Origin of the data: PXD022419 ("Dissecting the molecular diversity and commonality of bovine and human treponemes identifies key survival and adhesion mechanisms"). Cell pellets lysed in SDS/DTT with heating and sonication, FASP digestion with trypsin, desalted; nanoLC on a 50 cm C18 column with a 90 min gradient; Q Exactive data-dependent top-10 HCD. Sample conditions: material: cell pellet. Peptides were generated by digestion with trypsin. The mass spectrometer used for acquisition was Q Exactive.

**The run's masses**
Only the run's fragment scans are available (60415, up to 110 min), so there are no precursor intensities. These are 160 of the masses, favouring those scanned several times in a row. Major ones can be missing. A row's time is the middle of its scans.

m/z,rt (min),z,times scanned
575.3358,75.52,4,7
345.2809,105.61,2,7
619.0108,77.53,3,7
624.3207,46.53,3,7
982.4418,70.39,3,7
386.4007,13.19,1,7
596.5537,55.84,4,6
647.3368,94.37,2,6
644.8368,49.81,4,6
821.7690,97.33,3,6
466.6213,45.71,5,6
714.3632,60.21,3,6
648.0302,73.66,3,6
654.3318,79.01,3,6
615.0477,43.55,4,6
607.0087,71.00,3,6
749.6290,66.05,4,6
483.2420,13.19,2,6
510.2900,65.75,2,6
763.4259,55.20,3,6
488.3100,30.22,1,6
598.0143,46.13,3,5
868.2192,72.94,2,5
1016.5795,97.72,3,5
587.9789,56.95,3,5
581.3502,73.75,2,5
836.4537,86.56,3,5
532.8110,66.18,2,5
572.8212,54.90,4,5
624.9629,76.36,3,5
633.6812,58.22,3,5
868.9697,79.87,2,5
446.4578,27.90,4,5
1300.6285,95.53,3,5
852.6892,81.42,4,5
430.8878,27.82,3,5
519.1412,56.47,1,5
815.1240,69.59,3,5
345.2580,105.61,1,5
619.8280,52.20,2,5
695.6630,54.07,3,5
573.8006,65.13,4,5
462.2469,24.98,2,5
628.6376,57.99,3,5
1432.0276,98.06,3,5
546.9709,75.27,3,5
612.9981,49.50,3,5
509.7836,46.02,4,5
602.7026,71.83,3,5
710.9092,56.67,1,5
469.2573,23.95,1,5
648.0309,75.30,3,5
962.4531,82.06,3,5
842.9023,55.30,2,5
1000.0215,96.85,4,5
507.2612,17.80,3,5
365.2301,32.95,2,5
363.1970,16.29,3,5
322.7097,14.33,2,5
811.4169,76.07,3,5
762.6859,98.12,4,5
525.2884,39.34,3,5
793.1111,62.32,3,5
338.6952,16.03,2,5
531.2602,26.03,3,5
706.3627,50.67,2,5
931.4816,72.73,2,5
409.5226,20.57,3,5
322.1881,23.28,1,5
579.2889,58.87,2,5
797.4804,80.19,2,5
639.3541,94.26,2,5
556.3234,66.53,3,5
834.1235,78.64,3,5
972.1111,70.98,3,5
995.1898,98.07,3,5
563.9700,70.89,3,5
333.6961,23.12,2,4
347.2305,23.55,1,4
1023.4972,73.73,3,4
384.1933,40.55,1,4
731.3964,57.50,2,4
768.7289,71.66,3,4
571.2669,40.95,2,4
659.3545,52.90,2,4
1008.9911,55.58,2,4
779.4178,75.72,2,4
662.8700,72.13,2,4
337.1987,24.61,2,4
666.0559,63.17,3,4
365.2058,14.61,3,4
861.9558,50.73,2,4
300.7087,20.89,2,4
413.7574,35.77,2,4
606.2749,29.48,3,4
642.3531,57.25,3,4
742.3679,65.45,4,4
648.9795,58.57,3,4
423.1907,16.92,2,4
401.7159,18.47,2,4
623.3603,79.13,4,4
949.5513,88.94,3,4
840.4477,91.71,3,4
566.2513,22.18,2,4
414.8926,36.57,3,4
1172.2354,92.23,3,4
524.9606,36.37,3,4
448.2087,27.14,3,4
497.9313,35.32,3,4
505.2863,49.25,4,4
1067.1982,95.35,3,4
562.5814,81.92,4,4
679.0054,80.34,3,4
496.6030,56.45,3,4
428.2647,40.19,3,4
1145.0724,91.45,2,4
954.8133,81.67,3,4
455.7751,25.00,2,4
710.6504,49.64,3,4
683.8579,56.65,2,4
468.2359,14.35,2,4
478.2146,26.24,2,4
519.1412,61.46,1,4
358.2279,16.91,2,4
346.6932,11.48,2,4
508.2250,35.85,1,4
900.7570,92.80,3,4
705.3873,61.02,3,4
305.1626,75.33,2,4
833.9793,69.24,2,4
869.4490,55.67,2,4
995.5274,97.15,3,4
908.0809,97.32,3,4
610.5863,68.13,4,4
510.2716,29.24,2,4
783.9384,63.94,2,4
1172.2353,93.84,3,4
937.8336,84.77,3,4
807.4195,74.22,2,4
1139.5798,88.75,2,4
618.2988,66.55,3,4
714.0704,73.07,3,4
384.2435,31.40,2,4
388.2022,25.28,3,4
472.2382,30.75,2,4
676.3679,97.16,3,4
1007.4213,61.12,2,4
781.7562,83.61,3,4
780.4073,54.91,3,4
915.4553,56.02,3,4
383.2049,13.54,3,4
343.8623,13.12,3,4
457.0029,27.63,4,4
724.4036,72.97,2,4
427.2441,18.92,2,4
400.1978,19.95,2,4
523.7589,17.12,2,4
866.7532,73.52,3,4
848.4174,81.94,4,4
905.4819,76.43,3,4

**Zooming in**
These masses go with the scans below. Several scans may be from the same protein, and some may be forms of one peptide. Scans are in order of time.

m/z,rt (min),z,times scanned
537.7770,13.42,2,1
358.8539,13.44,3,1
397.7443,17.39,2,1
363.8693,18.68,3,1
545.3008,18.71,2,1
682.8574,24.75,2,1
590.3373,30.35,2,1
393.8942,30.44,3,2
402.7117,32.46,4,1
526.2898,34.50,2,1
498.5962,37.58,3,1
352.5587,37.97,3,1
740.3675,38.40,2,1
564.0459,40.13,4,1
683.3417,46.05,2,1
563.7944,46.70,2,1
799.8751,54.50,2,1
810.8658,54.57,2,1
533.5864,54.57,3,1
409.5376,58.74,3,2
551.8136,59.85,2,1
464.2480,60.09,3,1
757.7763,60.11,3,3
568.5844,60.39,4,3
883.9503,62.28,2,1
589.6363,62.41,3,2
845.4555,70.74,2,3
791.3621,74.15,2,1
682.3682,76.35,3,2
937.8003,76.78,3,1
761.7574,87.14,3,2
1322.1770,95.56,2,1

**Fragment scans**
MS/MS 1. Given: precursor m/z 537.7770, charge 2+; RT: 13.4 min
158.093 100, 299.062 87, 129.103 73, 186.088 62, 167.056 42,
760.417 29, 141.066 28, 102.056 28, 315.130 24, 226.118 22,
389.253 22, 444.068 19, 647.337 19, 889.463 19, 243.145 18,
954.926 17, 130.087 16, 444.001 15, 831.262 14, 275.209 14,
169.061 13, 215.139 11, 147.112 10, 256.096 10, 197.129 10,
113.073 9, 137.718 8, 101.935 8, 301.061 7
Peptide candidates:
- NAELEENKK (99%)
Protein: Pyruvate, phosphate dikinase (FUT82_10535, A0AAE6IU69, Treponema phagedenis)
Labelled peaks:
102.056 immonium E
129.103 y(1)-H2O
130.087 y(1)-NH3
147.112 y(1)
158.093 a(2)
169.061 b(2)-NH3
186.088 b(2)
243.145 int. NK
275.209 y(2)
315.130 b(3)
389.253 y(3)
647.337 y(5)
760.417 y(6)
889.463 y(7)

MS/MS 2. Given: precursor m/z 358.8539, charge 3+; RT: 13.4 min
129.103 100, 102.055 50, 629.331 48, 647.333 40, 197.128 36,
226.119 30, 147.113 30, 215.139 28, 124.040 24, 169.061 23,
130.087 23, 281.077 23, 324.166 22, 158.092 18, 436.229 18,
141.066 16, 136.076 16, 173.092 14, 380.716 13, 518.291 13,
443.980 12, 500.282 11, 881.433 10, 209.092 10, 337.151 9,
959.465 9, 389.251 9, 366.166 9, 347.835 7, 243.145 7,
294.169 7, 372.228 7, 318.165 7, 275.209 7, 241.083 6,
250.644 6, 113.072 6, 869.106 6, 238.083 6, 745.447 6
The same neutral mass as scan 1, in a different charge state and at about the same time. Recurring here: scan 1's y(1), y(2), y(3) and y(5).
Peptide candidates:
- NAELEENKK (99%)
Protein: Pyruvate, phosphate dikinase (FUT82_10535, A0AAE6IU69, Treponema phagedenis)
Labelled peaks:
102.055 immonium E
129.103 y(1)-H2O
130.087 y(1)-NH3
147.113 y(1)
158.092 a(2)
169.061 b(2)-NH3
250.644 y(4)-H2O++
275.209 y(2)
324.166 y(5)++
372.228 y(3)-NH3
380.716 y(6)++
389.251 y(3)
436.229 y(7)-H2O++
500.282 y(4)-H2O
518.291 y(4)
629.331 y(5)-H2O
647.333 y(5)

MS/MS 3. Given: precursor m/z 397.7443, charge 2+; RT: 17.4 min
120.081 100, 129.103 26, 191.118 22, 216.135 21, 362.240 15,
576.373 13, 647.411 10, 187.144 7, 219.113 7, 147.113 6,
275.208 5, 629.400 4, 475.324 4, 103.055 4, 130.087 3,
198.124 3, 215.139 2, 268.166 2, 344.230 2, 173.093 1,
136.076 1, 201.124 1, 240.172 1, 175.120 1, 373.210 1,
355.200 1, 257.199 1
Peptide candidates:
- FATISKK (99%)
Protein: Pyruvate, phosphate dikinase (FUT82_10535, A0AAE6IU69, Treponema phagedenis)
Labelled peaks:
120.081 immonium F
129.103 y(1)-H2O
130.087 y(1)-NH3
147.113 y(1)
173.093 int. AT
187.144 int. TI-CO
191.118 a(2)
198.124 int. SK-H2O
201.124 int. IS
215.139 int. TI
216.135 int. SK
219.113 b(2)
257.199 y(2)-H2O
275.208 y(2)
344.230 y(3)-H2O
362.240 y(3)
373.210 int. ATIS
475.324 y(4)
576.373 y(5)
629.400 y(6)-H2O
647.411 y(6)

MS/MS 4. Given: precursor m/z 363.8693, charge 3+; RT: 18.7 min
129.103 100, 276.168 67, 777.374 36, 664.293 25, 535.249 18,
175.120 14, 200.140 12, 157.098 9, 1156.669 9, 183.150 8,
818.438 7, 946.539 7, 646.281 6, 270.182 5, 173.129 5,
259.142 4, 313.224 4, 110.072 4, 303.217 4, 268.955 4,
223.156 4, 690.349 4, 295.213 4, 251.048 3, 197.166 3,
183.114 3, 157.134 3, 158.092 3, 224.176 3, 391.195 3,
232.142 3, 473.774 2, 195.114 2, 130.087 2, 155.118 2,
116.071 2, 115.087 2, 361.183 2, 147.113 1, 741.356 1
Peptide candidates:
- IAKLEGSDTR (99%)
Protein: Pyruvate, phosphate dikinase (FUT82_10535, A0AAE6IU69, Treponema phagedenis)
Labelled peaks:
157.134 a(2)
158.092 y(1)-NH3
175.120 y(1)
200.140 int. AK
259.142 y(2)-NH3
276.168 y(2)
295.213 b(3)-H2O
313.224 b(3)
391.195 y(3)
535.249 y(5)
646.281 y(6)-H2O
664.293 y(6)
777.374 y(7)

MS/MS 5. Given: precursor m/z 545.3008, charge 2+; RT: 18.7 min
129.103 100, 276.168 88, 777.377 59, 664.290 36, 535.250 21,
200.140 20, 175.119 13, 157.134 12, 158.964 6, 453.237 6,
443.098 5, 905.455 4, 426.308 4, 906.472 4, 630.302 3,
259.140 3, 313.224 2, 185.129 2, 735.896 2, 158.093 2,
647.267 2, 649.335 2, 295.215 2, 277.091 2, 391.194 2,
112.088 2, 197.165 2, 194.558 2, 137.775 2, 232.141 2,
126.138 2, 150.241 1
Same neutral mass as scan 4, at another charge and at about the same time. Shared peaks include that scan's b(3), y(1), y(2), y(3), y(5), y(6) and y(7).
Peptide candidates:
- IAKLEGSDTR (99%)
Protein: Pyruvate, phosphate dikinase (FUT82_10535, A0AAE6IU69, Treponema phagedenis)
Labelled peaks:
112.088 immonium R-NH3
157.134 a(2)
158.093 y(1)-NH3
175.119 y(1)
185.129 b(2)
200.140 int. AK
259.140 y(2)-NH3
276.168 y(2)
295.215 b(3)-H2O
313.224 b(3)
391.194 y(3)
426.308 b(4)
453.237 y(8)++
535.250 y(5)
647.267 y(6)-NH3
664.290 y(6)
777.377 y(7)

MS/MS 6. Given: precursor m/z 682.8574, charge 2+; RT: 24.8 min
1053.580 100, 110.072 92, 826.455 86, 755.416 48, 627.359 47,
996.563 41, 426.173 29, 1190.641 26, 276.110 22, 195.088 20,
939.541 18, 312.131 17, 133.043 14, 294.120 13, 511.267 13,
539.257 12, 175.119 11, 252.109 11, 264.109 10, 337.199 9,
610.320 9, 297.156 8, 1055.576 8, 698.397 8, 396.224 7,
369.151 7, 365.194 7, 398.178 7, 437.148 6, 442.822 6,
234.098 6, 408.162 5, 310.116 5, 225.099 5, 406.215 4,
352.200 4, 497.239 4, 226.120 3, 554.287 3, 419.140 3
Peptide candidates:
- SSHGGIAGAPGAAVGR (99%)
Protein: Pyruvate, phosphate dikinase (FUT82_10535, A0AAE6IU69, Treponema phagedenis)
Labelled peaks:
110.072 immonium H
175.119 y(1)
195.088 int. HG
225.099 int. SH
226.120 int. GAP
252.109 int. HGG
294.120 b(3)-H2O
297.156 int. AGAP
312.131 b(3)
365.194 int. HGGI
369.151 b(4)
396.224 int. PGAAV
398.178 a(5)
408.162 b(5)-H2O
426.173 b(5)
511.267 a(6)
539.257 b(6)
627.359 y(7)
698.397 y(8)
755.416 y(9)
826.455 y(10)
939.541 y(11)
996.563 y(12)
1053.580 y(13)
1190.641 y(14)

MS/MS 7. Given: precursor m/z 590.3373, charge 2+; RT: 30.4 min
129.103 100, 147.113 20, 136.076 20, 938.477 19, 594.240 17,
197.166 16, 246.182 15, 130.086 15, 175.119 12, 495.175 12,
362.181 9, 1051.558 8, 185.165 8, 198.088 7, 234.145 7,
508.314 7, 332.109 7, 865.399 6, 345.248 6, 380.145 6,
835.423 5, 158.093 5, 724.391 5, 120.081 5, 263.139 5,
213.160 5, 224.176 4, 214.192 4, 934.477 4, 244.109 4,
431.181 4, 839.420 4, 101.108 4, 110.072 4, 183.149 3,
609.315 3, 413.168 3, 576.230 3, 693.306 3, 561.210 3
Peptide candidates:
- KIVDSEYVVK (99%)
Protein: Pyruvate, phosphate dikinase (FUT82_10535, A0AAE6IU69, Treponema phagedenis)
Labelled peaks:
101.108 a(1)
129.103 y(1)-H2O
130.086 y(1)-NH3
136.076 immonium Y
147.113 y(1)
214.192 a(2)
224.176 b(2)-H2O
246.182 y(2)
332.109 int. DSE
345.248 y(3)
380.145 int. SEY
431.181 int. VDSE
495.175 int. DSEY
508.314 y(4)
724.391 y(6)
835.423 b(7)
839.420 y(7)
934.477 b(8)
938.477 y(8)
1051.558 y(9)

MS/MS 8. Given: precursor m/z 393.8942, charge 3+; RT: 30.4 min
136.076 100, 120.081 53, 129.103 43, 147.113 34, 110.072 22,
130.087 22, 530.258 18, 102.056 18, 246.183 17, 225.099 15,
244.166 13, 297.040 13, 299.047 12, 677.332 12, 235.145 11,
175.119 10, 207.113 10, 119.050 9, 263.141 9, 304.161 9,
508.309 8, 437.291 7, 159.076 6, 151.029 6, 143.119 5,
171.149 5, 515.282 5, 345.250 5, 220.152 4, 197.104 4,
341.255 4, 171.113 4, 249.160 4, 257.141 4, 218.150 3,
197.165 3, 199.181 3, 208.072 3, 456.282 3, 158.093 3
Same neutral mass as scan 7, at another charge and at about the same time. The peaks in common include that scan's y(1), y(2), y(3) and y(4).
Peptide candidates:
- KIVDSEYVVK (99%)
Protein: Pyruvate, phosphate dikinase (FUT82_10535, A0AAE6IU69, Treponema phagedenis)
Labelled peaks:
102.056 immonium E
129.103 y(1)-H2O
130.087 y(1)-NH3
136.076 immonium Y
147.113 y(1)
246.183 y(2)
341.255 b(3)
345.250 y(3)
456.282 b(4)
508.309 y(4)

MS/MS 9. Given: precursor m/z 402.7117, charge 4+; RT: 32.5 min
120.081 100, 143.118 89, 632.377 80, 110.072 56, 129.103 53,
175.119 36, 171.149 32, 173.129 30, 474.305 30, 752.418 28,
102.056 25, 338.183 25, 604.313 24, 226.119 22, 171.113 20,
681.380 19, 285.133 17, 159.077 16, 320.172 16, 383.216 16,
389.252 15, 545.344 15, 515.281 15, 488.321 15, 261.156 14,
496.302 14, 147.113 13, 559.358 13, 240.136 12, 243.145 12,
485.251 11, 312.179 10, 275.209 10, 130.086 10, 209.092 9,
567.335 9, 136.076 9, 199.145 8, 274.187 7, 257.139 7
Peptide candidates:
- SIHFFSSNEAVNKK (99%)
Protein: Pyruvate, phosphate dikinase (FUT82_10535, A0AAE6IU69, Treponema phagedenis)
Labelled peaks:
102.056 immonium E
110.072 immonium H
120.081 immonium F
129.103 y(1)-H2O
130.086 y(1)-NH3
147.113 y(1)
173.129 a(2)
275.209 y(2)
320.172 b(3)-H2O
338.183 b(3)
389.252 y(3)
485.251 b(4)
488.321 y(4)
559.358 y(5)
Further peaks fit a co-eluting peptide: VVTGVANALAHR, 3+, precursor 403.24. Ions: y(1) 175.119, b(2) 199.145, y(2) 312.179, y(3) 383.216, y(4) 496.302, y(5) 567.335, y(6) 681.380, y(7) 752.418

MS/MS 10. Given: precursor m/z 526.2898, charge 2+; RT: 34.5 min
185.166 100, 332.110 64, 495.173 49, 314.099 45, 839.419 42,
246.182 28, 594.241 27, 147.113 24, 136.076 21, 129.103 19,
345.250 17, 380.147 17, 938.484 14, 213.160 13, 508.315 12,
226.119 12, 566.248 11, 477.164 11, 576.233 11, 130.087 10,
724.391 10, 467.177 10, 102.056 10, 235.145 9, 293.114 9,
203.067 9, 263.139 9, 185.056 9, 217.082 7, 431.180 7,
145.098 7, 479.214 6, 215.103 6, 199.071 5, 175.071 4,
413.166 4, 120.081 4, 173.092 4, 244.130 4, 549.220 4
Relative to scan 7, this peptide measures about 128.10 Da lighter. Shared peaks include scan 7's y(1), y(2), y(3), y(4), y(6), y(7) and y(8).
Peptide candidates:
- IVDSEYVVK (99%)
Protein: Pyruvate, phosphate dikinase (FUT82_10535, A0AAE6IU69, Treponema phagedenis)
Labelled peaks:
102.056 immonium E
129.103 y(1)-H2O
130.087 y(1)-NH3
136.076 immonium Y
147.113 y(1)
175.071 int. DS-CO
185.056 int. DS-H2O
185.166 a(2)
199.071 int. SE-H2O
203.067 int. DS
213.160 b(2)
215.103 int. VD
217.082 int. SE
235.145 int. YV-CO
246.182 y(2)
263.139 int. YV
293.114 int. EY
314.099 int. DSE-H2O
332.110 int. DSE
345.250 y(3)
380.147 int. SEY
431.180 int. VDSE
479.214 int. SEYV
495.173 int. DSEY
508.315 y(4)
724.391 y(6)
839.419 y(7)
938.484 y(8)

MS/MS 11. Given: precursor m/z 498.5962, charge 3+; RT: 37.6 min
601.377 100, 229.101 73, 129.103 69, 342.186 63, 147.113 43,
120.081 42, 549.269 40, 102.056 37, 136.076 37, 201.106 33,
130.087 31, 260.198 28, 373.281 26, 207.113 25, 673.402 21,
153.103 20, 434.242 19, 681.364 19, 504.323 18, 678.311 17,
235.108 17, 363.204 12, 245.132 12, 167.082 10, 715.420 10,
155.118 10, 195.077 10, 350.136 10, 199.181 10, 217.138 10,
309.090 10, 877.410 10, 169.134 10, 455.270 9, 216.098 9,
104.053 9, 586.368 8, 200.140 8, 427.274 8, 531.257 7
Peptide candidates:
- KAYADETNPMLLK (99%)
Protein: Pyruvate, phosphate dikinase (FUT82_10535, A0AAE6IU69, Treponema phagedenis)
Labelled peaks:
102.056 immonium E
104.053 immonium M
129.103 y(1)-H2O
130.087 y(1)-NH3
136.076 immonium Y
147.113 y(1)
200.140 b(2)
201.106 int. PM-CO
207.113 int. AY-CO
216.098 int. TN
217.138 int. ML-CO
229.101 int. PM
235.108 int. AY
245.132 int. ML
260.198 y(2)
342.186 int. PML
350.136 int. YAD
363.204 b(3)
373.281 y(3)
434.242 b(4)
455.270 int. PMLL
504.323 y(4)
531.257 b(5)-H2O
549.269 b(5)
601.377 y(5)
678.311 b(6)
715.420 y(6)

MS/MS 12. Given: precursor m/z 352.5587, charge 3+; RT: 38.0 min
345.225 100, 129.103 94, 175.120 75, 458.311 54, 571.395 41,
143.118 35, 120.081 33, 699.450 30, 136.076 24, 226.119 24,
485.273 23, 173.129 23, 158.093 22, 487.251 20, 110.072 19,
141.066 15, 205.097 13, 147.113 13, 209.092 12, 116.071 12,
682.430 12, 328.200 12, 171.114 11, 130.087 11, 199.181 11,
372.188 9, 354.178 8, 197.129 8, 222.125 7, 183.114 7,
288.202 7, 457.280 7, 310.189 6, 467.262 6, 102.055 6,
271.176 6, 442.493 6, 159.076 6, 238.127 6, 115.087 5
Peptide candidates:
- LDKQLLGIR (99%)
Protein: Pyruvate, phosphate dikinase (FUT82_10535, A0AAE6IU69, Treponema phagedenis)
Labelled peaks:
143.118 int. LG-CO
158.093 y(1)-NH3
171.114 int. LG
175.120 y(1)
271.176 y(2)-NH3
288.202 y(2)
328.200 y(3)-NH3
345.225 y(3)
372.188 int. DKQ
457.280 a(4)
458.311 y(4)
467.262 b(4)-H2O
485.273 b(4)
571.395 y(5)
682.430 y(6)-NH3
699.450 y(6)

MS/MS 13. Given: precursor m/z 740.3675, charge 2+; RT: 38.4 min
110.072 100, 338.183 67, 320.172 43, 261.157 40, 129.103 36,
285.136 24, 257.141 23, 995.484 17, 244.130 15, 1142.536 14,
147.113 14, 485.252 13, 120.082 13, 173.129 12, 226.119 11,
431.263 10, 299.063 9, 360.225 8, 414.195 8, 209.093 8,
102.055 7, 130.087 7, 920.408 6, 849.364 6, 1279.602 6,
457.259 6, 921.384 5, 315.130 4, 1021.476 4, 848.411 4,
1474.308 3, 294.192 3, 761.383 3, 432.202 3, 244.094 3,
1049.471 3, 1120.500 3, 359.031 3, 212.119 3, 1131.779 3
Compared with scan 9, the neutral mass is about 128.10 Da lighter. Recurring here: that scan's b(3), b(4) and y(1). Shifted by that mass: scan 9's y(3) to 261.157 (y(2) here), y(4) to 360.225 (y(3) here), y(5) to 431.263 (y(4) here).
Peptide candidates:
- SIHFFSSNEAVNK (99%)
Protein: Pyruvate, phosphate dikinase (FUT82_10535, A0AAE6IU69, Treponema phagedenis)
Labelled peaks:
102.055 immonium E
110.072 immonium H
120.082 immonium F
129.103 y(1)-H2O
130.087 y(1)-NH3
147.113 y(1)
173.129 a(2)
244.094 int. NE
244.130 y(2)-NH3
257.141 int. HF-CO
261.157 y(2)
285.136 int. HF
315.130 int. NEA
320.172 b(3)-H2O
338.183 b(3)
360.225 y(3)
431.263 y(4)
432.202 int. HFF
457.259 a(4)
485.252 b(4)
761.383 y(7)
848.411 y(8)
995.484 y(9)
1021.476 a(9)
1049.471 b(9)
1120.500 b(10)
1279.602 y(11)

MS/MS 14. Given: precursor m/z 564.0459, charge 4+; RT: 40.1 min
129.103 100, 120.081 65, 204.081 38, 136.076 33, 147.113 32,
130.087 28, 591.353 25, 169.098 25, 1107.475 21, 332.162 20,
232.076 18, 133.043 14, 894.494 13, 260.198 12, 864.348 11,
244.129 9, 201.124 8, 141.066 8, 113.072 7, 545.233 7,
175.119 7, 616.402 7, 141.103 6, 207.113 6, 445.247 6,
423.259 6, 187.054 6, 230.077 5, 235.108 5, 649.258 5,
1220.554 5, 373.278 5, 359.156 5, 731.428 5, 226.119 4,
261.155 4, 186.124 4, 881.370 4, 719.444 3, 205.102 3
Peptide candidates:
- FDDRDSAGKDINSIKPAYLK (90%)
Protein: Pyruvate, phosphate dikinase (FUT82_10535, A0AAE6IU69, Treponema phagedenis)
Labelled peaks:
120.081 immonium F
129.103 y(1)-H2O
130.087 y(1)-NH3
136.076 immonium Y
141.103 int. PA-CO
147.113 y(1)
169.098 int. PA
186.124 int. GK
201.124 int. SI
235.108 a(2)
244.129 int. KD
260.198 y(2)
332.162 int. PAY
423.259 y(3)
445.247 int. PAYL
545.233 b(10)-H2O++
591.353 y(5)
649.258 b(5)
719.444 y(6)
864.348 b(8)
1107.475 b(10)
1220.554 b(11)
Further peaks fit a co-eluting peptide: C(+57.02)AYDSGVLIK, 2+, precursor 563.29. Ions: b(2) 232.076, y(3) 373.278, y(6) 616.402, y(7) 731.428, y(8) 894.494

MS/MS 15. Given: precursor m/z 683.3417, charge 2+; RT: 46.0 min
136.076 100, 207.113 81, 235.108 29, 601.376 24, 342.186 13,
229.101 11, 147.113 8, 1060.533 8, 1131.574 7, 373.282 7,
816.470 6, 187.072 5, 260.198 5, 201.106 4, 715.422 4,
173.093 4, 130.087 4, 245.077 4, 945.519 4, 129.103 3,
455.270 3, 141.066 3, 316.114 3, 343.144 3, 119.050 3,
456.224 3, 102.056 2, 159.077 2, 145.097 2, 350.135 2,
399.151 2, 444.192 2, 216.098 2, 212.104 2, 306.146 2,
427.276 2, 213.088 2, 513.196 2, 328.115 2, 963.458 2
Relative to scan 11, the neutral mass is about 128.10 Da lighter. Recurring here: that scan's y(1), y(2), y(3), y(5) and y(6). Shifted by that mass: scan 11's b(3) to 235.108 (b(2) here), b(4) to 306.146 (b(3) here).
Peptide candidates:
- AYADETNPMLLK (99%)
Protein: Pyruvate, phosphate dikinase (FUT82_10535, A0AAE6IU69, Treponema phagedenis)
Labelled peaks:
102.056 immonium E
129.103 y(1)-H2O
130.087 y(1)-NH3
136.076 immonium Y
147.113 y(1)
159.077 int. AD-CO
187.072 int. AD
201.106 int. PM-CO
207.113 a(2)
212.104 int. NP
216.098 int. TN
229.101 int. PM
235.108 b(2)
245.077 int. DE
260.198 y(2)
306.146 b(3)
316.114 int. ADE
342.186 int. PML
343.144 int. NPM
350.135 int. YAD
373.282 y(3)
444.192 int. TNPM
455.270 int. PMLL
601.376 y(5)
715.422 y(6)
816.470 y(7)
945.519 y(8)
1060.533 y(9)
1131.574 y(10)

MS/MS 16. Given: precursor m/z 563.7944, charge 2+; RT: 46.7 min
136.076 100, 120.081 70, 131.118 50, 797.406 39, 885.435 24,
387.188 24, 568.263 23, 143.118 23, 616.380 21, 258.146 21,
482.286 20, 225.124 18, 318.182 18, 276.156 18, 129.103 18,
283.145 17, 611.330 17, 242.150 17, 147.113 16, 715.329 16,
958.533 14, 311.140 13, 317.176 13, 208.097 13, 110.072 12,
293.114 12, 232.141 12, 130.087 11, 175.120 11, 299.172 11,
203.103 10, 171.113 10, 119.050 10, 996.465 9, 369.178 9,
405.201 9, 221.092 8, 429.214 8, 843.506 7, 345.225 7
Peptide candidates:
- LQGLFYEEK (99%)
Protein: Pyruvate, phosphate dikinase (FUT82_10535, A0AAE6IU69, Treponema phagedenis)
Labelled peaks:
120.081 immonium F
129.103 y(1)-H2O
130.087 y(1)-NH3
136.076 immonium Y
143.118 int. GL-CO
147.113 y(1)
171.113 int. GL
225.124 b(2)-NH3
242.150 b(2)
258.146 y(2)-H2O
276.156 y(2)
283.145 int. FY-CO
293.114 int. YE
299.172 b(3)
311.140 int. FY
318.182 int. GLF
387.188 y(3)-H2O
405.201 y(3)
568.263 y(4)
715.329 y(5)
885.435 y(7)
996.465 y(8)-NH3
Further peaks fit a co-eluting peptide: YGTTENNIWEHIGR, 3+, precursor 563.94. Ions: y(1) 175.120, b(2) 221.092, y(2) 232.141, y(3) 345.225, y(4) 482.286, y(5) 611.330, y(6) 797.406

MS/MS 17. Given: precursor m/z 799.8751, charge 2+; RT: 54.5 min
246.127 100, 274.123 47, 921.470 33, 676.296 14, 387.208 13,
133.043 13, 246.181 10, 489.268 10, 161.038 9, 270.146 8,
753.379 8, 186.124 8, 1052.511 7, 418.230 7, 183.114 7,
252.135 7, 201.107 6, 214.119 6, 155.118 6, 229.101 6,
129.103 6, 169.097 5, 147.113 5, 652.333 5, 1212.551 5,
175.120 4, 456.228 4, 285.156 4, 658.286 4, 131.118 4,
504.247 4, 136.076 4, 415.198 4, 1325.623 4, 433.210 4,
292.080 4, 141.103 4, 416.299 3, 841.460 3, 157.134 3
Peptide candidates:
- C(+57.02)ILC(+57.02)MPATYAGDVK (99%)
Protein: Pyruvate, phosphate dikinase (FUT82_10535, A0AAE6IU69, Treponema phagedenis)
Labelled peaks:
129.103 y(1)-H2O
133.043 a(1)
136.076 immonium Y
141.103 int. PA-CO
147.113 y(1)
169.097 int. PA
201.107 int. MP-CO
229.101 int. MP
246.127 a(2)
246.181 y(2)
252.135 int. PAT-H2O
270.146 int. PAT
274.123 b(2)
292.080 int. C(+57.02)M
387.208 b(3)
418.230 y(4)
433.210 int. PATY
489.268 y(5)
504.247 int. PATYA
652.333 y(6)
753.379 y(7)
921.470 y(9)
1052.511 y(10)
1212.551 y(11)
1325.623 y(12)

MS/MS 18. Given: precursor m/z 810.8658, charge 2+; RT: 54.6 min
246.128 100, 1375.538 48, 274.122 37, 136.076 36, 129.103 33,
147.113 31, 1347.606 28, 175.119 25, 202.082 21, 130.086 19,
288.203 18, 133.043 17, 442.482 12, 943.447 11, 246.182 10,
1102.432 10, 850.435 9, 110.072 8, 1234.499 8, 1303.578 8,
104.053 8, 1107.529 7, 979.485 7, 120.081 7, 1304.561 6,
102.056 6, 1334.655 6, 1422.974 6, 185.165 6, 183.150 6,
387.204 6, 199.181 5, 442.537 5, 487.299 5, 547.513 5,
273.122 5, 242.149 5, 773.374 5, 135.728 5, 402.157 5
Peptide candidates:
- C(+57.02)ILC(+57.02)MPATYAGDVK and a sodium ion in place of a proton (+21.982 Da), position not fixed by the fragments (40%)
Protein: Pyruvate, phosphate dikinase (FUT82_10535, A0AAE6IU69, Treponema phagedenis), if the peptide is right
Labelled peaks:
104.053 immonium M
129.103 y(1)-H2O
130.086 y(1)-NH3
133.043 a(1)
136.076 immonium Y
147.113 y(1)
246.128 a(2)
246.182 y(2)
274.122 b(2)
387.204 b(3)
943.447 y(9)
1234.499 y(11)
1347.606 y(12)
1375.538 b(12)

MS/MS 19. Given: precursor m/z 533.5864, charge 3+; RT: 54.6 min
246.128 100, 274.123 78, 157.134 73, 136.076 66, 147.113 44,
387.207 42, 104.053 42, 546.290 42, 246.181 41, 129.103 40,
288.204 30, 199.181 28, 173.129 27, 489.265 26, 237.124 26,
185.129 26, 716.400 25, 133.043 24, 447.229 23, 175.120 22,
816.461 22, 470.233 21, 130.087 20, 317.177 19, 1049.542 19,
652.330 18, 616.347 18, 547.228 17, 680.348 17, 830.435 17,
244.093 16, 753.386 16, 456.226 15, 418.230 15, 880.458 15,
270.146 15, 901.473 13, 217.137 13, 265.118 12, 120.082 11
Same neutral mass as scan 17, in a different charge state and at about the same time. Shared peaks include scan 17's b(2), b(3), y(1), y(2), y(4), y(5), y(6) and y(7).
Peptide candidates:
- C(+57.02)ILC(+57.02)MPATYAGDVK (99%)
Protein: Pyruvate, phosphate dikinase (FUT82_10535, A0AAE6IU69, Treponema phagedenis)
Labelled peaks:
104.053 immonium M
129.103 y(1)-H2O
130.087 y(1)-NH3
133.043 a(1)
136.076 immonium Y
147.113 y(1)
237.124 int. TY-CO
244.093 int. AGD
246.128 a(2)
246.181 y(2)
265.118 int. TY
270.146 int. PAT
274.123 b(2)
387.207 b(3)
418.230 y(4)
489.265 y(5)
652.330 y(6)
753.386 y(7)

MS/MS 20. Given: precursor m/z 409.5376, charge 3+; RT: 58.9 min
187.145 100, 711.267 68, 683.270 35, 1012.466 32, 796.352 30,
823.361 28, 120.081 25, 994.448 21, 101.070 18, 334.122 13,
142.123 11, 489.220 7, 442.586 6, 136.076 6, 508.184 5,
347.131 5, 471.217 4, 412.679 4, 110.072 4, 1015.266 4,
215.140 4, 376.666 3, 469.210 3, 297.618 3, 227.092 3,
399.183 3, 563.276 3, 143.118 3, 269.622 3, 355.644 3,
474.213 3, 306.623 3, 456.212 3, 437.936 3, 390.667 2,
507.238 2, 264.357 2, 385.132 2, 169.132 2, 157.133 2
Peptide candidates: no confident match

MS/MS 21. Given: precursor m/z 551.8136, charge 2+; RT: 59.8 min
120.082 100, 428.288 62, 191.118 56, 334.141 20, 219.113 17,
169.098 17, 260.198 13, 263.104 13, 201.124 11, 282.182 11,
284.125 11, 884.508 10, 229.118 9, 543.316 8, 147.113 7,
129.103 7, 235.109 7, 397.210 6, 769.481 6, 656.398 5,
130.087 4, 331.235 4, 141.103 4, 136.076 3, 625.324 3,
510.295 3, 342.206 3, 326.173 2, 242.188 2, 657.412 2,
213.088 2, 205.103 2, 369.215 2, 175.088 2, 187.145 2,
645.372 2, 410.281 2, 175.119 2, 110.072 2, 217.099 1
Peptide candidates:
- AFDLIDPALK (99%)
Protein: Pyruvate, phosphate dikinase (FUT82_10535, A0AAE6IU69, Treponema phagedenis)
Labelled peaks:
120.082 immonium F
129.103 y(1)-H2O
130.087 y(1)-NH3
141.103 int. PA-CO
147.113 y(1)
169.098 int. PA
191.118 a(2)
201.124 int. DL-CO
213.088 int. DP
219.113 b(2)
229.118 int. DL
235.109 int. FD-CO
242.188 y(2)-H2O
260.198 y(2)
263.104 int. FD
282.182 int. PAL
284.125 int. DPA
326.173 int. IDP
331.235 y(3)
334.141 b(3)
342.206 int. DLI
397.210 int. IDPA
428.288 y(4)
543.316 y(5)
656.398 y(6)
769.481 y(7)
884.508 y(8)

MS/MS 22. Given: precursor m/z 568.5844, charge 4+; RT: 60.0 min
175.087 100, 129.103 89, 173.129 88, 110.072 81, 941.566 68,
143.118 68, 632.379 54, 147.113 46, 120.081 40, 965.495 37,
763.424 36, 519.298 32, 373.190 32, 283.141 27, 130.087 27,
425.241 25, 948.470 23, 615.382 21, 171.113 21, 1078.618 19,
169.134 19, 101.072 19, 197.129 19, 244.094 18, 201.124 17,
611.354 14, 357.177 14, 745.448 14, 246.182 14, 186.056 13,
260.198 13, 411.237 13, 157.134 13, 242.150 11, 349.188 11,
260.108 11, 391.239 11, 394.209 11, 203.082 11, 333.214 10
Peptide candidates:
- TVKPGQLNEILHPVIDIASVK (90%)
Protein: Pyruvate, phosphate dikinase (FUT82_10535, A0AAE6IU69, Treponema phagedenis)
Labelled peaks:
101.072 immonium Q
110.072 immonium H
129.103 y(1)-H2O
130.087 y(1)-NH3
147.113 y(1)
173.129 a(2)
201.124 b(2)
242.150 b(5)++
246.182 y(2)
283.141 int. PGQ
333.214 y(3)
357.177 int. LNE
411.237 int. KPGQ
425.241 int. PVID
611.354 b(6)
745.448 y(7)
941.566 y(9)
1078.618 y(10)
Further peaks fit a co-eluting peptide: AVWM(+15.99)LGAMLK, 2+, precursor 568.31. Ions: b(2) 171.113, y(2) 260.198, y(3) 391.239, y(5) 519.298, y(6) 632.379, y(8) 965.495

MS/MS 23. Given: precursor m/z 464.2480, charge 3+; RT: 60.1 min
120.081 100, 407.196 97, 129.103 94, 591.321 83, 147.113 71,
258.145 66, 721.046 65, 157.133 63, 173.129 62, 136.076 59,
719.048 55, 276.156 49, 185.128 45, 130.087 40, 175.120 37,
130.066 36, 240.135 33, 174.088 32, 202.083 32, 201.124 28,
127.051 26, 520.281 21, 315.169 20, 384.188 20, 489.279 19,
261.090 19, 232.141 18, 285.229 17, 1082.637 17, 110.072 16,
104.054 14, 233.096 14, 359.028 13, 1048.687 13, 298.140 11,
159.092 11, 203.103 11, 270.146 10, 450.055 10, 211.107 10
Peptide candidates:
- NSLSLDGIAIMEK (99%)
Protein: Pyruvate, phosphate dikinase (FUT82_10535, A0AAE6IU69, Treponema phagedenis)
Labelled peaks:
104.054 immonium M
129.103 y(1)-H2O
130.087 y(1)-NH3
147.113 y(1)
157.133 int. IA-CO
173.129 int. SL-CO
174.088 a(2)
185.128 int. IA
201.124 int. SL
202.083 b(2)
233.096 int. ME-CO
258.145 y(2)-H2O
261.090 int. ME
276.156 y(2)
298.140 b(3)-NH3
315.169 b(3)
384.188 b(4)-H2O
407.196 y(3)
520.281 y(4)
591.321 y(5)

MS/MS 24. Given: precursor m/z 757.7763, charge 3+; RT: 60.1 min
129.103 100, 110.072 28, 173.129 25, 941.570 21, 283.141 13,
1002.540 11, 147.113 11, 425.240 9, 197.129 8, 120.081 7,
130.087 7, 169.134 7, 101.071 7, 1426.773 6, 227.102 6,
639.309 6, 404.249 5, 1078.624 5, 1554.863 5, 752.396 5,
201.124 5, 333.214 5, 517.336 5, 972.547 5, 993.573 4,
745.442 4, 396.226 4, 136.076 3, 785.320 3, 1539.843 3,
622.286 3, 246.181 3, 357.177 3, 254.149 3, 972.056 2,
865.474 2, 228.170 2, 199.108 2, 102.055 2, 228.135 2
Same neutral mass as scan 22, at another charge and at about the same time. Recurring here: scan 22's b(2), y(1), y(2), y(3), y(7), y(9) and y(10).
Peptide candidates:
- TVKPGQLNEILHPVIDIASVK (99%)
Protein: Pyruvate, phosphate dikinase (FUT82_10535, A0AAE6IU69, Treponema phagedenis)
Labelled peaks:
101.071 immonium Q
102.055 immonium E
110.072 immonium H
129.103 y(1)-H2O
130.087 y(1)-NH3
147.113 y(1)
173.129 a(2)
201.124 b(2)
228.170 y(2)-H2O
246.181 y(2)
283.141 int. PGQ
333.214 y(3)
357.177 int. LNE
396.226 int. PGQL
404.249 y(4)
425.240 int. PVID
517.336 y(5)
639.309 int. PGQLNE
745.442 y(7)
941.570 y(9)
972.056 y(18)++
1078.624 y(10)

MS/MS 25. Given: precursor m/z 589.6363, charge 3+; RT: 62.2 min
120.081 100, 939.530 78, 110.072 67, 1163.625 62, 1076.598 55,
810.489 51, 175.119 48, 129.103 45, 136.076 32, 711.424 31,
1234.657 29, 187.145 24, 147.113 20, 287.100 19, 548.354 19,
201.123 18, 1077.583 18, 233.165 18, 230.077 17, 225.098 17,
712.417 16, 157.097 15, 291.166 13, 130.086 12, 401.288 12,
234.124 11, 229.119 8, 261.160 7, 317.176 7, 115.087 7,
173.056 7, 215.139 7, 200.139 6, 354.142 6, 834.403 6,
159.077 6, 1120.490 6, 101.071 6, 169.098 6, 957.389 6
Peptide candidates:
- VGDNFASHEVYFLLR (99%)
Protein: Pyruvate, phosphate dikinase (FUT82_10535, A0AAE6IU69, Treponema phagedenis)
Labelled peaks:
110.072 immonium H
120.081 immonium F
129.103 a(2)
136.076 immonium Y
157.097 b(2)
159.077 int. AS
173.056 int. GD
175.119 y(1)
201.123 int. EV-CO
225.098 int. SH
229.119 int. EV
230.077 int. DN
233.165 int. FL-CO
261.160 int. FL
287.100 int. GDN
354.142 int. SHE
401.288 y(3)
548.354 y(4)
711.424 y(5)
810.489 y(6)
834.403 y(14)++
939.530 y(7)
1076.598 y(8)
1163.625 y(9)
1234.657 y(10)

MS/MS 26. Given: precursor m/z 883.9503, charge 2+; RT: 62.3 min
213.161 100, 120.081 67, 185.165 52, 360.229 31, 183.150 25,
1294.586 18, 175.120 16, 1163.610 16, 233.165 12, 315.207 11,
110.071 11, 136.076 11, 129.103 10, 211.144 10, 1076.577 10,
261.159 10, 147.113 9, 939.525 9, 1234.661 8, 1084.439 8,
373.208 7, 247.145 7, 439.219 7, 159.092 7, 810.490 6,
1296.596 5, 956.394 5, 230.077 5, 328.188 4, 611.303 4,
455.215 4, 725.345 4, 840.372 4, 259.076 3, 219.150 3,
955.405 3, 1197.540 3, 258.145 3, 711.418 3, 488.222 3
Same neutral mass as scan 25, at another charge and at about the same time. The peaks in common include scan 25's y(1), y(5), y(6), y(7), y(8), y(9) and y(10).
Peptide candidates:
- VGDNFASHEVYFLLR (99%)
Protein: Pyruvate, phosphate dikinase (FUT82_10535, A0AAE6IU69, Treponema phagedenis)
Labelled peaks:
110.071 immonium H
120.081 immonium F
129.103 a(2)
136.076 immonium Y
175.120 y(1)
711.418 y(5)
810.490 y(6)
939.525 y(7)
1076.577 y(8)
1163.610 y(9)
1234.661 y(10)

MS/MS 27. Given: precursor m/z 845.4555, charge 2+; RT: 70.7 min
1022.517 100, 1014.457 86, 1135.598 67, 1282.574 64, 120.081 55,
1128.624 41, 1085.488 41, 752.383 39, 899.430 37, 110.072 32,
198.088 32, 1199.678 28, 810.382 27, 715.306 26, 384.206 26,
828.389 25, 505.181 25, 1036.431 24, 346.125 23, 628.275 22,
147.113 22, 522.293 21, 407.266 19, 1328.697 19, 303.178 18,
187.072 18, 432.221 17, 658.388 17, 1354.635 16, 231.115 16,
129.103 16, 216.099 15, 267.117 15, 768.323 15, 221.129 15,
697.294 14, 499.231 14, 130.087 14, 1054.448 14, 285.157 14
Peptide candidates:
- FTIEAGNLWLIEQR (90%)
Protein: Pyruvate, phosphate dikinase (FUT82_10535, A0AAE6IU69, Treponema phagedenis)
Labelled peaks:
120.081 immonium F
221.129 a(2)
231.115 b(2)-H2O
303.178 y(2)
432.221 y(3)
658.388 y(5)
1128.624 y(9)
1328.697 y(11)
Further peaks fit a co-eluting peptide: FVHDESLADANTVIGNVTEDFIK, 3+, precursor 845.42. Ions: y(1) 147.113, b(3) 384.206, y(3) 407.266, b(4) 499.231, y(4) 522.293, b(5) 628.275, b(6) 715.306, y(6) 752.383, b(7) 828.389, b(8) 899.430, b(9) 1014.457, y(9) 1022.517, b(10) 1085.488, y(10) 1135.598

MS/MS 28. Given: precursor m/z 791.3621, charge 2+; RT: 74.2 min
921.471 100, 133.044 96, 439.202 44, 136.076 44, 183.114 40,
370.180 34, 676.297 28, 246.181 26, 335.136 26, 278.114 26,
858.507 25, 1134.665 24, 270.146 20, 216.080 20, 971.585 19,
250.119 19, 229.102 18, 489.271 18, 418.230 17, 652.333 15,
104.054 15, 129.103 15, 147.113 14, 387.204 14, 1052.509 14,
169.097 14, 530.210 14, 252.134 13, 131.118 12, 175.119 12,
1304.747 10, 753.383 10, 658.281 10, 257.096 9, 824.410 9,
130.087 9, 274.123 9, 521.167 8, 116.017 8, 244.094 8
Relative to scan 17, this peptide measures about 17.03 Da lighter. Recurring here: that scan's y(1), y(2), y(4), y(5), y(6), y(7), y(9) and y(10). Moved by the same mass: that scan's b(2) to 257.096, b(3) to 370.180.
Peptide candidates:
- C(+39.99)ILC(+57.02)MPATYAGDVK (75%)
Protein: Pyruvate, phosphate dikinase (FUT82_10535, A0AAE6IU69, Treponema phagedenis), if the peptide is right
Labelled peaks:
104.054 immonium M
116.017 a(1)
129.103 y(1)-H2O
130.087 y(1)-NH3
133.044 immonium C(cam)
136.076 immonium Y
147.113 y(1)
169.097 int. PA
229.102 a(2)
244.094 int. AGD
246.181 y(2)
252.134 int. PAT-H2O
257.096 b(2)
270.146 int. PAT
274.123 int. LC(+57.02)
370.180 b(3)
387.204 int. ILC(+57.02)
418.230 y(4)
489.271 y(5)
530.210 b(4)
652.333 y(6)
753.383 y(7)
824.410 y(8)
921.471 y(9)
1052.509 y(10)

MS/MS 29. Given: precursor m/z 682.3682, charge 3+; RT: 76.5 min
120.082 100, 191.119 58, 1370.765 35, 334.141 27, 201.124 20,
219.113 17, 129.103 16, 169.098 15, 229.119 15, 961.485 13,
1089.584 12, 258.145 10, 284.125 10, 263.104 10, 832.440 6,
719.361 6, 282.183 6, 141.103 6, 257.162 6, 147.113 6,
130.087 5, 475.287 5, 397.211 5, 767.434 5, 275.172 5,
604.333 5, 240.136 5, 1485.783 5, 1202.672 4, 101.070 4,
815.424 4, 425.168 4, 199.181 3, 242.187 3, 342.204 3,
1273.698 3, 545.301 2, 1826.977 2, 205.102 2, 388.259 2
Compared with scan 21, this peptide measures about 942.47 Da heavier. Shared peaks include that scan's b(2), b(3) and y(1). Shifted by that mass: scan 21's y(2) to 1202.672 (y(10) here), y(3) to 1273.698 (y(11) here), y(4) to 1370.765 (y(12) here), y(5) to 1485.783 (y(13) here), y(8) to 1826.977 (y(16) here).
Peptide candidates:
- AFDLIDPALKEIDESLQK (99%)
Protein: Pyruvate, phosphate dikinase (FUT82_10535, A0AAE6IU69, Treponema phagedenis)
Labelled peaks:
101.070 immonium Q
120.082 immonium F
129.103 y(1)-H2O
130.087 y(1)-NH3
141.103 int. PA-CO
147.113 y(1)
169.098 int. PA
191.119 a(2)
201.124 int. SL
219.113 b(2)
229.119 int. DL
242.187 int. LK
257.162 y(2)-H2O
258.145 y(2)-NH3
263.104 int. FD
275.172 y(2)
282.183 int. PAL
284.125 int. DPA
334.141 b(3)
342.204 int. DLI
388.259 y(3)
397.211 int. IDPA
475.287 y(4)
545.301 y(9)++
604.333 y(5)
719.361 y(6)
815.424 y(7)-NH3
832.440 y(7)
961.485 y(8)
1089.584 y(9)
1202.672 y(10)
1273.698 y(11)
1370.765 y(12)
1485.783 y(13)
1826.977 y(16)

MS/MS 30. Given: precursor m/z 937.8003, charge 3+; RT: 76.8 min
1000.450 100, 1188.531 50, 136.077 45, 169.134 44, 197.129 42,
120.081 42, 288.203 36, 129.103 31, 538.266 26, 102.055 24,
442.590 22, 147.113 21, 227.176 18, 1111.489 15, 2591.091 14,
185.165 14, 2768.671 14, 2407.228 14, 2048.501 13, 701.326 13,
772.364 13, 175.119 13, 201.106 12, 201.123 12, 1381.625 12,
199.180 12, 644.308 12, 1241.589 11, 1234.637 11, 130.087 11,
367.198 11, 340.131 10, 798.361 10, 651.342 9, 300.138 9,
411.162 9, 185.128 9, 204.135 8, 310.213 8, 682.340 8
Peptide candidates:
- LLSLEDDSEGEVALVIQPMAYGNYGK (90%)
Protein: Pyruvate, phosphate dikinase (FUT82_10535, A0AAE6IU69, Treponema phagedenis)
Labelled peaks:
102.055 immonium E
129.103 y(1)-H2O
130.087 y(1)-NH3
136.077 immonium Y
147.113 y(1)
185.128 int. AL
199.180 a(2)
201.123 int. LS
204.135 y(2)
227.176 b(2)
300.138 int. PMA
367.198 y(3)
538.266 y(5)
701.326 y(6)
772.364 y(7)
1000.450 y(9)
1111.489 y(10)-NH3
1188.531 b(11)
1241.589 y(11)

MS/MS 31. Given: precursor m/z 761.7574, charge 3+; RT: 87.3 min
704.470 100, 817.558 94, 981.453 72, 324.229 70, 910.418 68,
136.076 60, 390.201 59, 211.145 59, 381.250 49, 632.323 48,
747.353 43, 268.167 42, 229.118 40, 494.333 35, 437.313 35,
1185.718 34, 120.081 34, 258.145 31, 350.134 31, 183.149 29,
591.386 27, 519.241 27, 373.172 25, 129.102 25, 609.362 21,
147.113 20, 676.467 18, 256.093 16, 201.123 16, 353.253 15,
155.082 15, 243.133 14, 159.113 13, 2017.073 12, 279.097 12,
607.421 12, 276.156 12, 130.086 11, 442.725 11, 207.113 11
Peptide candidates:
- LPILPGIIIDASVAYDLENEK (99%)
Protein: Pyruvate, phosphate dikinase (FUT82_10535, A0AAE6IU69, Treponema phagedenis)
Labelled peaks:
129.102 y(1)-H2O
130.086 y(1)-NH3
136.076 immonium Y
147.113 y(1)
155.082 int. PG
183.149 a(2)
201.123 int. ID-CO
211.145 b(2)
229.118 int. ID
243.133 int. LE
258.145 y(2)-H2O
268.167 int. LPG
276.156 y(2)
279.097 int. YD
324.229 b(3)
350.134 int. AYD
373.172 y(3)-NH3
381.250 int. ILPG
390.201 y(3)
437.313 b(4)
494.333 int. PGIII
519.241 y(4)
591.386 b(6)
609.362 int. PGIIID
632.323 y(5)
704.470 b(7)
747.353 y(6)
817.558 b(8)
910.418 y(7)
981.453 y(8)
1185.718 b(12)-H2O

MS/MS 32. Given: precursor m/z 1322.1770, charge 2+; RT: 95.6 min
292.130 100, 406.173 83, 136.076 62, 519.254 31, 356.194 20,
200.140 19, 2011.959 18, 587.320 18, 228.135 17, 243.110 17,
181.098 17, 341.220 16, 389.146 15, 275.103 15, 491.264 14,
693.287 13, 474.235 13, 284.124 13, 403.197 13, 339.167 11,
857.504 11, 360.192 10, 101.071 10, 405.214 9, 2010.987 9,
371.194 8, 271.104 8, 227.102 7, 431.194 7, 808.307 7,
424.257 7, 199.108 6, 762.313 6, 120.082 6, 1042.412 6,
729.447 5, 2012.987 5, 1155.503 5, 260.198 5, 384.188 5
Peptide candidates:
- YQNLLPEGFFDDAYIQLEQVLK (90%)
Protein: Pyruvate, phosphate dikinase (FUT82_10535, A0AAE6IU69, Treponema phagedenis)
Labelled peaks:
101.071 immonium Q
120.082 immonium F
136.076 immonium Y
199.108 int. PE-CO
200.140 int. NL-CO
227.102 int. PE
228.135 int. NL
243.110 int. QN
260.198 y(2)
275.103 b(2)-NH3
284.124 int. PEG
292.130 b(2)
341.220 int. NLL
356.194 int. QNL
371.194 int. QLE
389.146 b(3)-NH3
405.214 int. YIQ
406.173 b(3)
431.194 int. PEGF
491.264 a(4)
519.254 b(4)
693.287 int. PEGFFD
729.447 y(6)
857.504 y(7)
2010.987 b(17)-NH3

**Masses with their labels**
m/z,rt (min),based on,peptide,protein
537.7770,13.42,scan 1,NAELEENKK,"Pyruvate, phosphate dikinase (A0AAE6IU69)"
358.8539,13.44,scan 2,NAELEENKK,"Pyruvate, phosphate dikinase (A0AAE6IU69)"
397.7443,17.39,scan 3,FATISKK,"Pyruvate, phosphate dikinase (A0AAE6IU69)"
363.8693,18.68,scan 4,IAKLEGSDTR,"Pyruvate, phosphate dikinase (A0AAE6IU69)"
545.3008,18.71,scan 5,IAKLEGSDTR,"Pyruvate, phosphate dikinase (A0AAE6IU69)"
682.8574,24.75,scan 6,SSHGGIAGAPGAAVGR,"Pyruvate, phosphate dikinase (A0AAE6IU69)"
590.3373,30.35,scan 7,KIVDSEYVVK,"Pyruvate, phosphate dikinase (A0AAE6IU69)"
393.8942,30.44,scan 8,KIVDSEYVVK,"Pyruvate, phosphate dikinase (A0AAE6IU69)"
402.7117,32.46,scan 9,SIHFFSSNEAVNKK,"Pyruvate, phosphate dikinase (A0AAE6IU69)"
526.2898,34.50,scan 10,IVDSEYVVK,"Pyruvate, phosphate dikinase (A0AAE6IU69)"
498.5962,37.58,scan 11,KAYADETNPMLLK,"Pyruvate, phosphate dikinase (A0AAE6IU69)"
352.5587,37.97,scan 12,LDKQLLGIR,"Pyruvate, phosphate dikinase (A0AAE6IU69)"
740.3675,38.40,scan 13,SIHFFSSNEAVNK,"Pyruvate, phosphate dikinase (A0AAE6IU69)"
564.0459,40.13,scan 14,FDDRDSAGKDINSIKPAYLK,"Pyruvate, phosphate dikinase (A0AAE6IU69)"
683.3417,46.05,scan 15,AYADETNPMLLK,"Pyruvate, phosphate dikinase (A0AAE6IU69)"
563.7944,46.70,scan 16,LQGLFYEEK,"Pyruvate, phosphate dikinase (A0AAE6IU69)"
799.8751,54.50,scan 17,C(+57.02)ILC(+57.02)MPATYAGDVK,"Pyruvate, phosphate dikinase (A0AAE6IU69)"
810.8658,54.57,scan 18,"C(+57.02)ILC(+57.02)MPATYAGDVK plus a sodium ion in place of a proton (+21.982 Da), site not determined (only a guess)","Pyruvate, phosphate dikinase (A0AAE6IU69), if the peptide is right"
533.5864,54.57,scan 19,C(+57.02)ILC(+57.02)MPATYAGDVK,"Pyruvate, phosphate dikinase (A0AAE6IU69)"
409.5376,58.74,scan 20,unknown,-
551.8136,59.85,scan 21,AFDLIDPALK,"Pyruvate, phosphate dikinase (A0AAE6IU69)"
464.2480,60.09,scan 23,NSLSLDGIAIMEK,"Pyruvate, phosphate dikinase (A0AAE6IU69)"
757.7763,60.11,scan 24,TVKPGQLNEILHPVIDIASVK,"Pyruvate, phosphate dikinase (A0AAE6IU69)"
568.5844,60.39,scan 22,TVKPGQLNEILHPVIDIASVK,"Pyruvate, phosphate dikinase (A0AAE6IU69)"
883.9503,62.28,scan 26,VGDNFASHEVYFLLR,"Pyruvate, phosphate dikinase (A0AAE6IU69)"
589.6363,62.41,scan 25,VGDNFASHEVYFLLR,"Pyruvate, phosphate dikinase (A0AAE6IU69)"
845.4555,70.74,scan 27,FTIEAGNLWLIEQR,"Pyruvate, phosphate dikinase (A0AAE6IU69)"
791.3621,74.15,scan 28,C(+39.99)ILC(+57.02)MPATYAGDVK (uncertain),"Pyruvate, phosphate dikinase (A0AAE6IU69), if the peptide is right"
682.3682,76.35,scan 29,AFDLIDPALKEIDESLQK,"Pyruvate, phosphate dikinase (A0AAE6IU69)"
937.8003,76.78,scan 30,LLSLEDDSEGEVALVIQPMAYGNYGK,"Pyruvate, phosphate dikinase (A0AAE6IU69)"
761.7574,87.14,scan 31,LPILPGIIIDASVAYDLENEK,"Pyruvate, phosphate dikinase (A0AAE6IU69)"
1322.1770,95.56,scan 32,YQNLLPEGFFDDAYIQLEQVLK,"Pyruvate, phosphate dikinase (A0AAE6IU69)"

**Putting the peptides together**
- Scans 1, 2, 3, 4, 5, 6, 7, 8, 9, 10, 11, 12, 13, 14, 15, 16, 17, 19, 21, 22, 23, 24, 25, 26, 27, 29, 30, 31 and 32: 23 peptides of Pyruvate, phosphate dikinase (FUT82_10535, A0AAE6IU69, Treponema phagedenis). These scans cover residues 6-28, 40-60, 72-90, 122-136, 145-206, 211-236, 255-283, 304-317, 338-368, 372-387 and 401-424 of its 912 residues. Scans 18 and 28 may belong here too.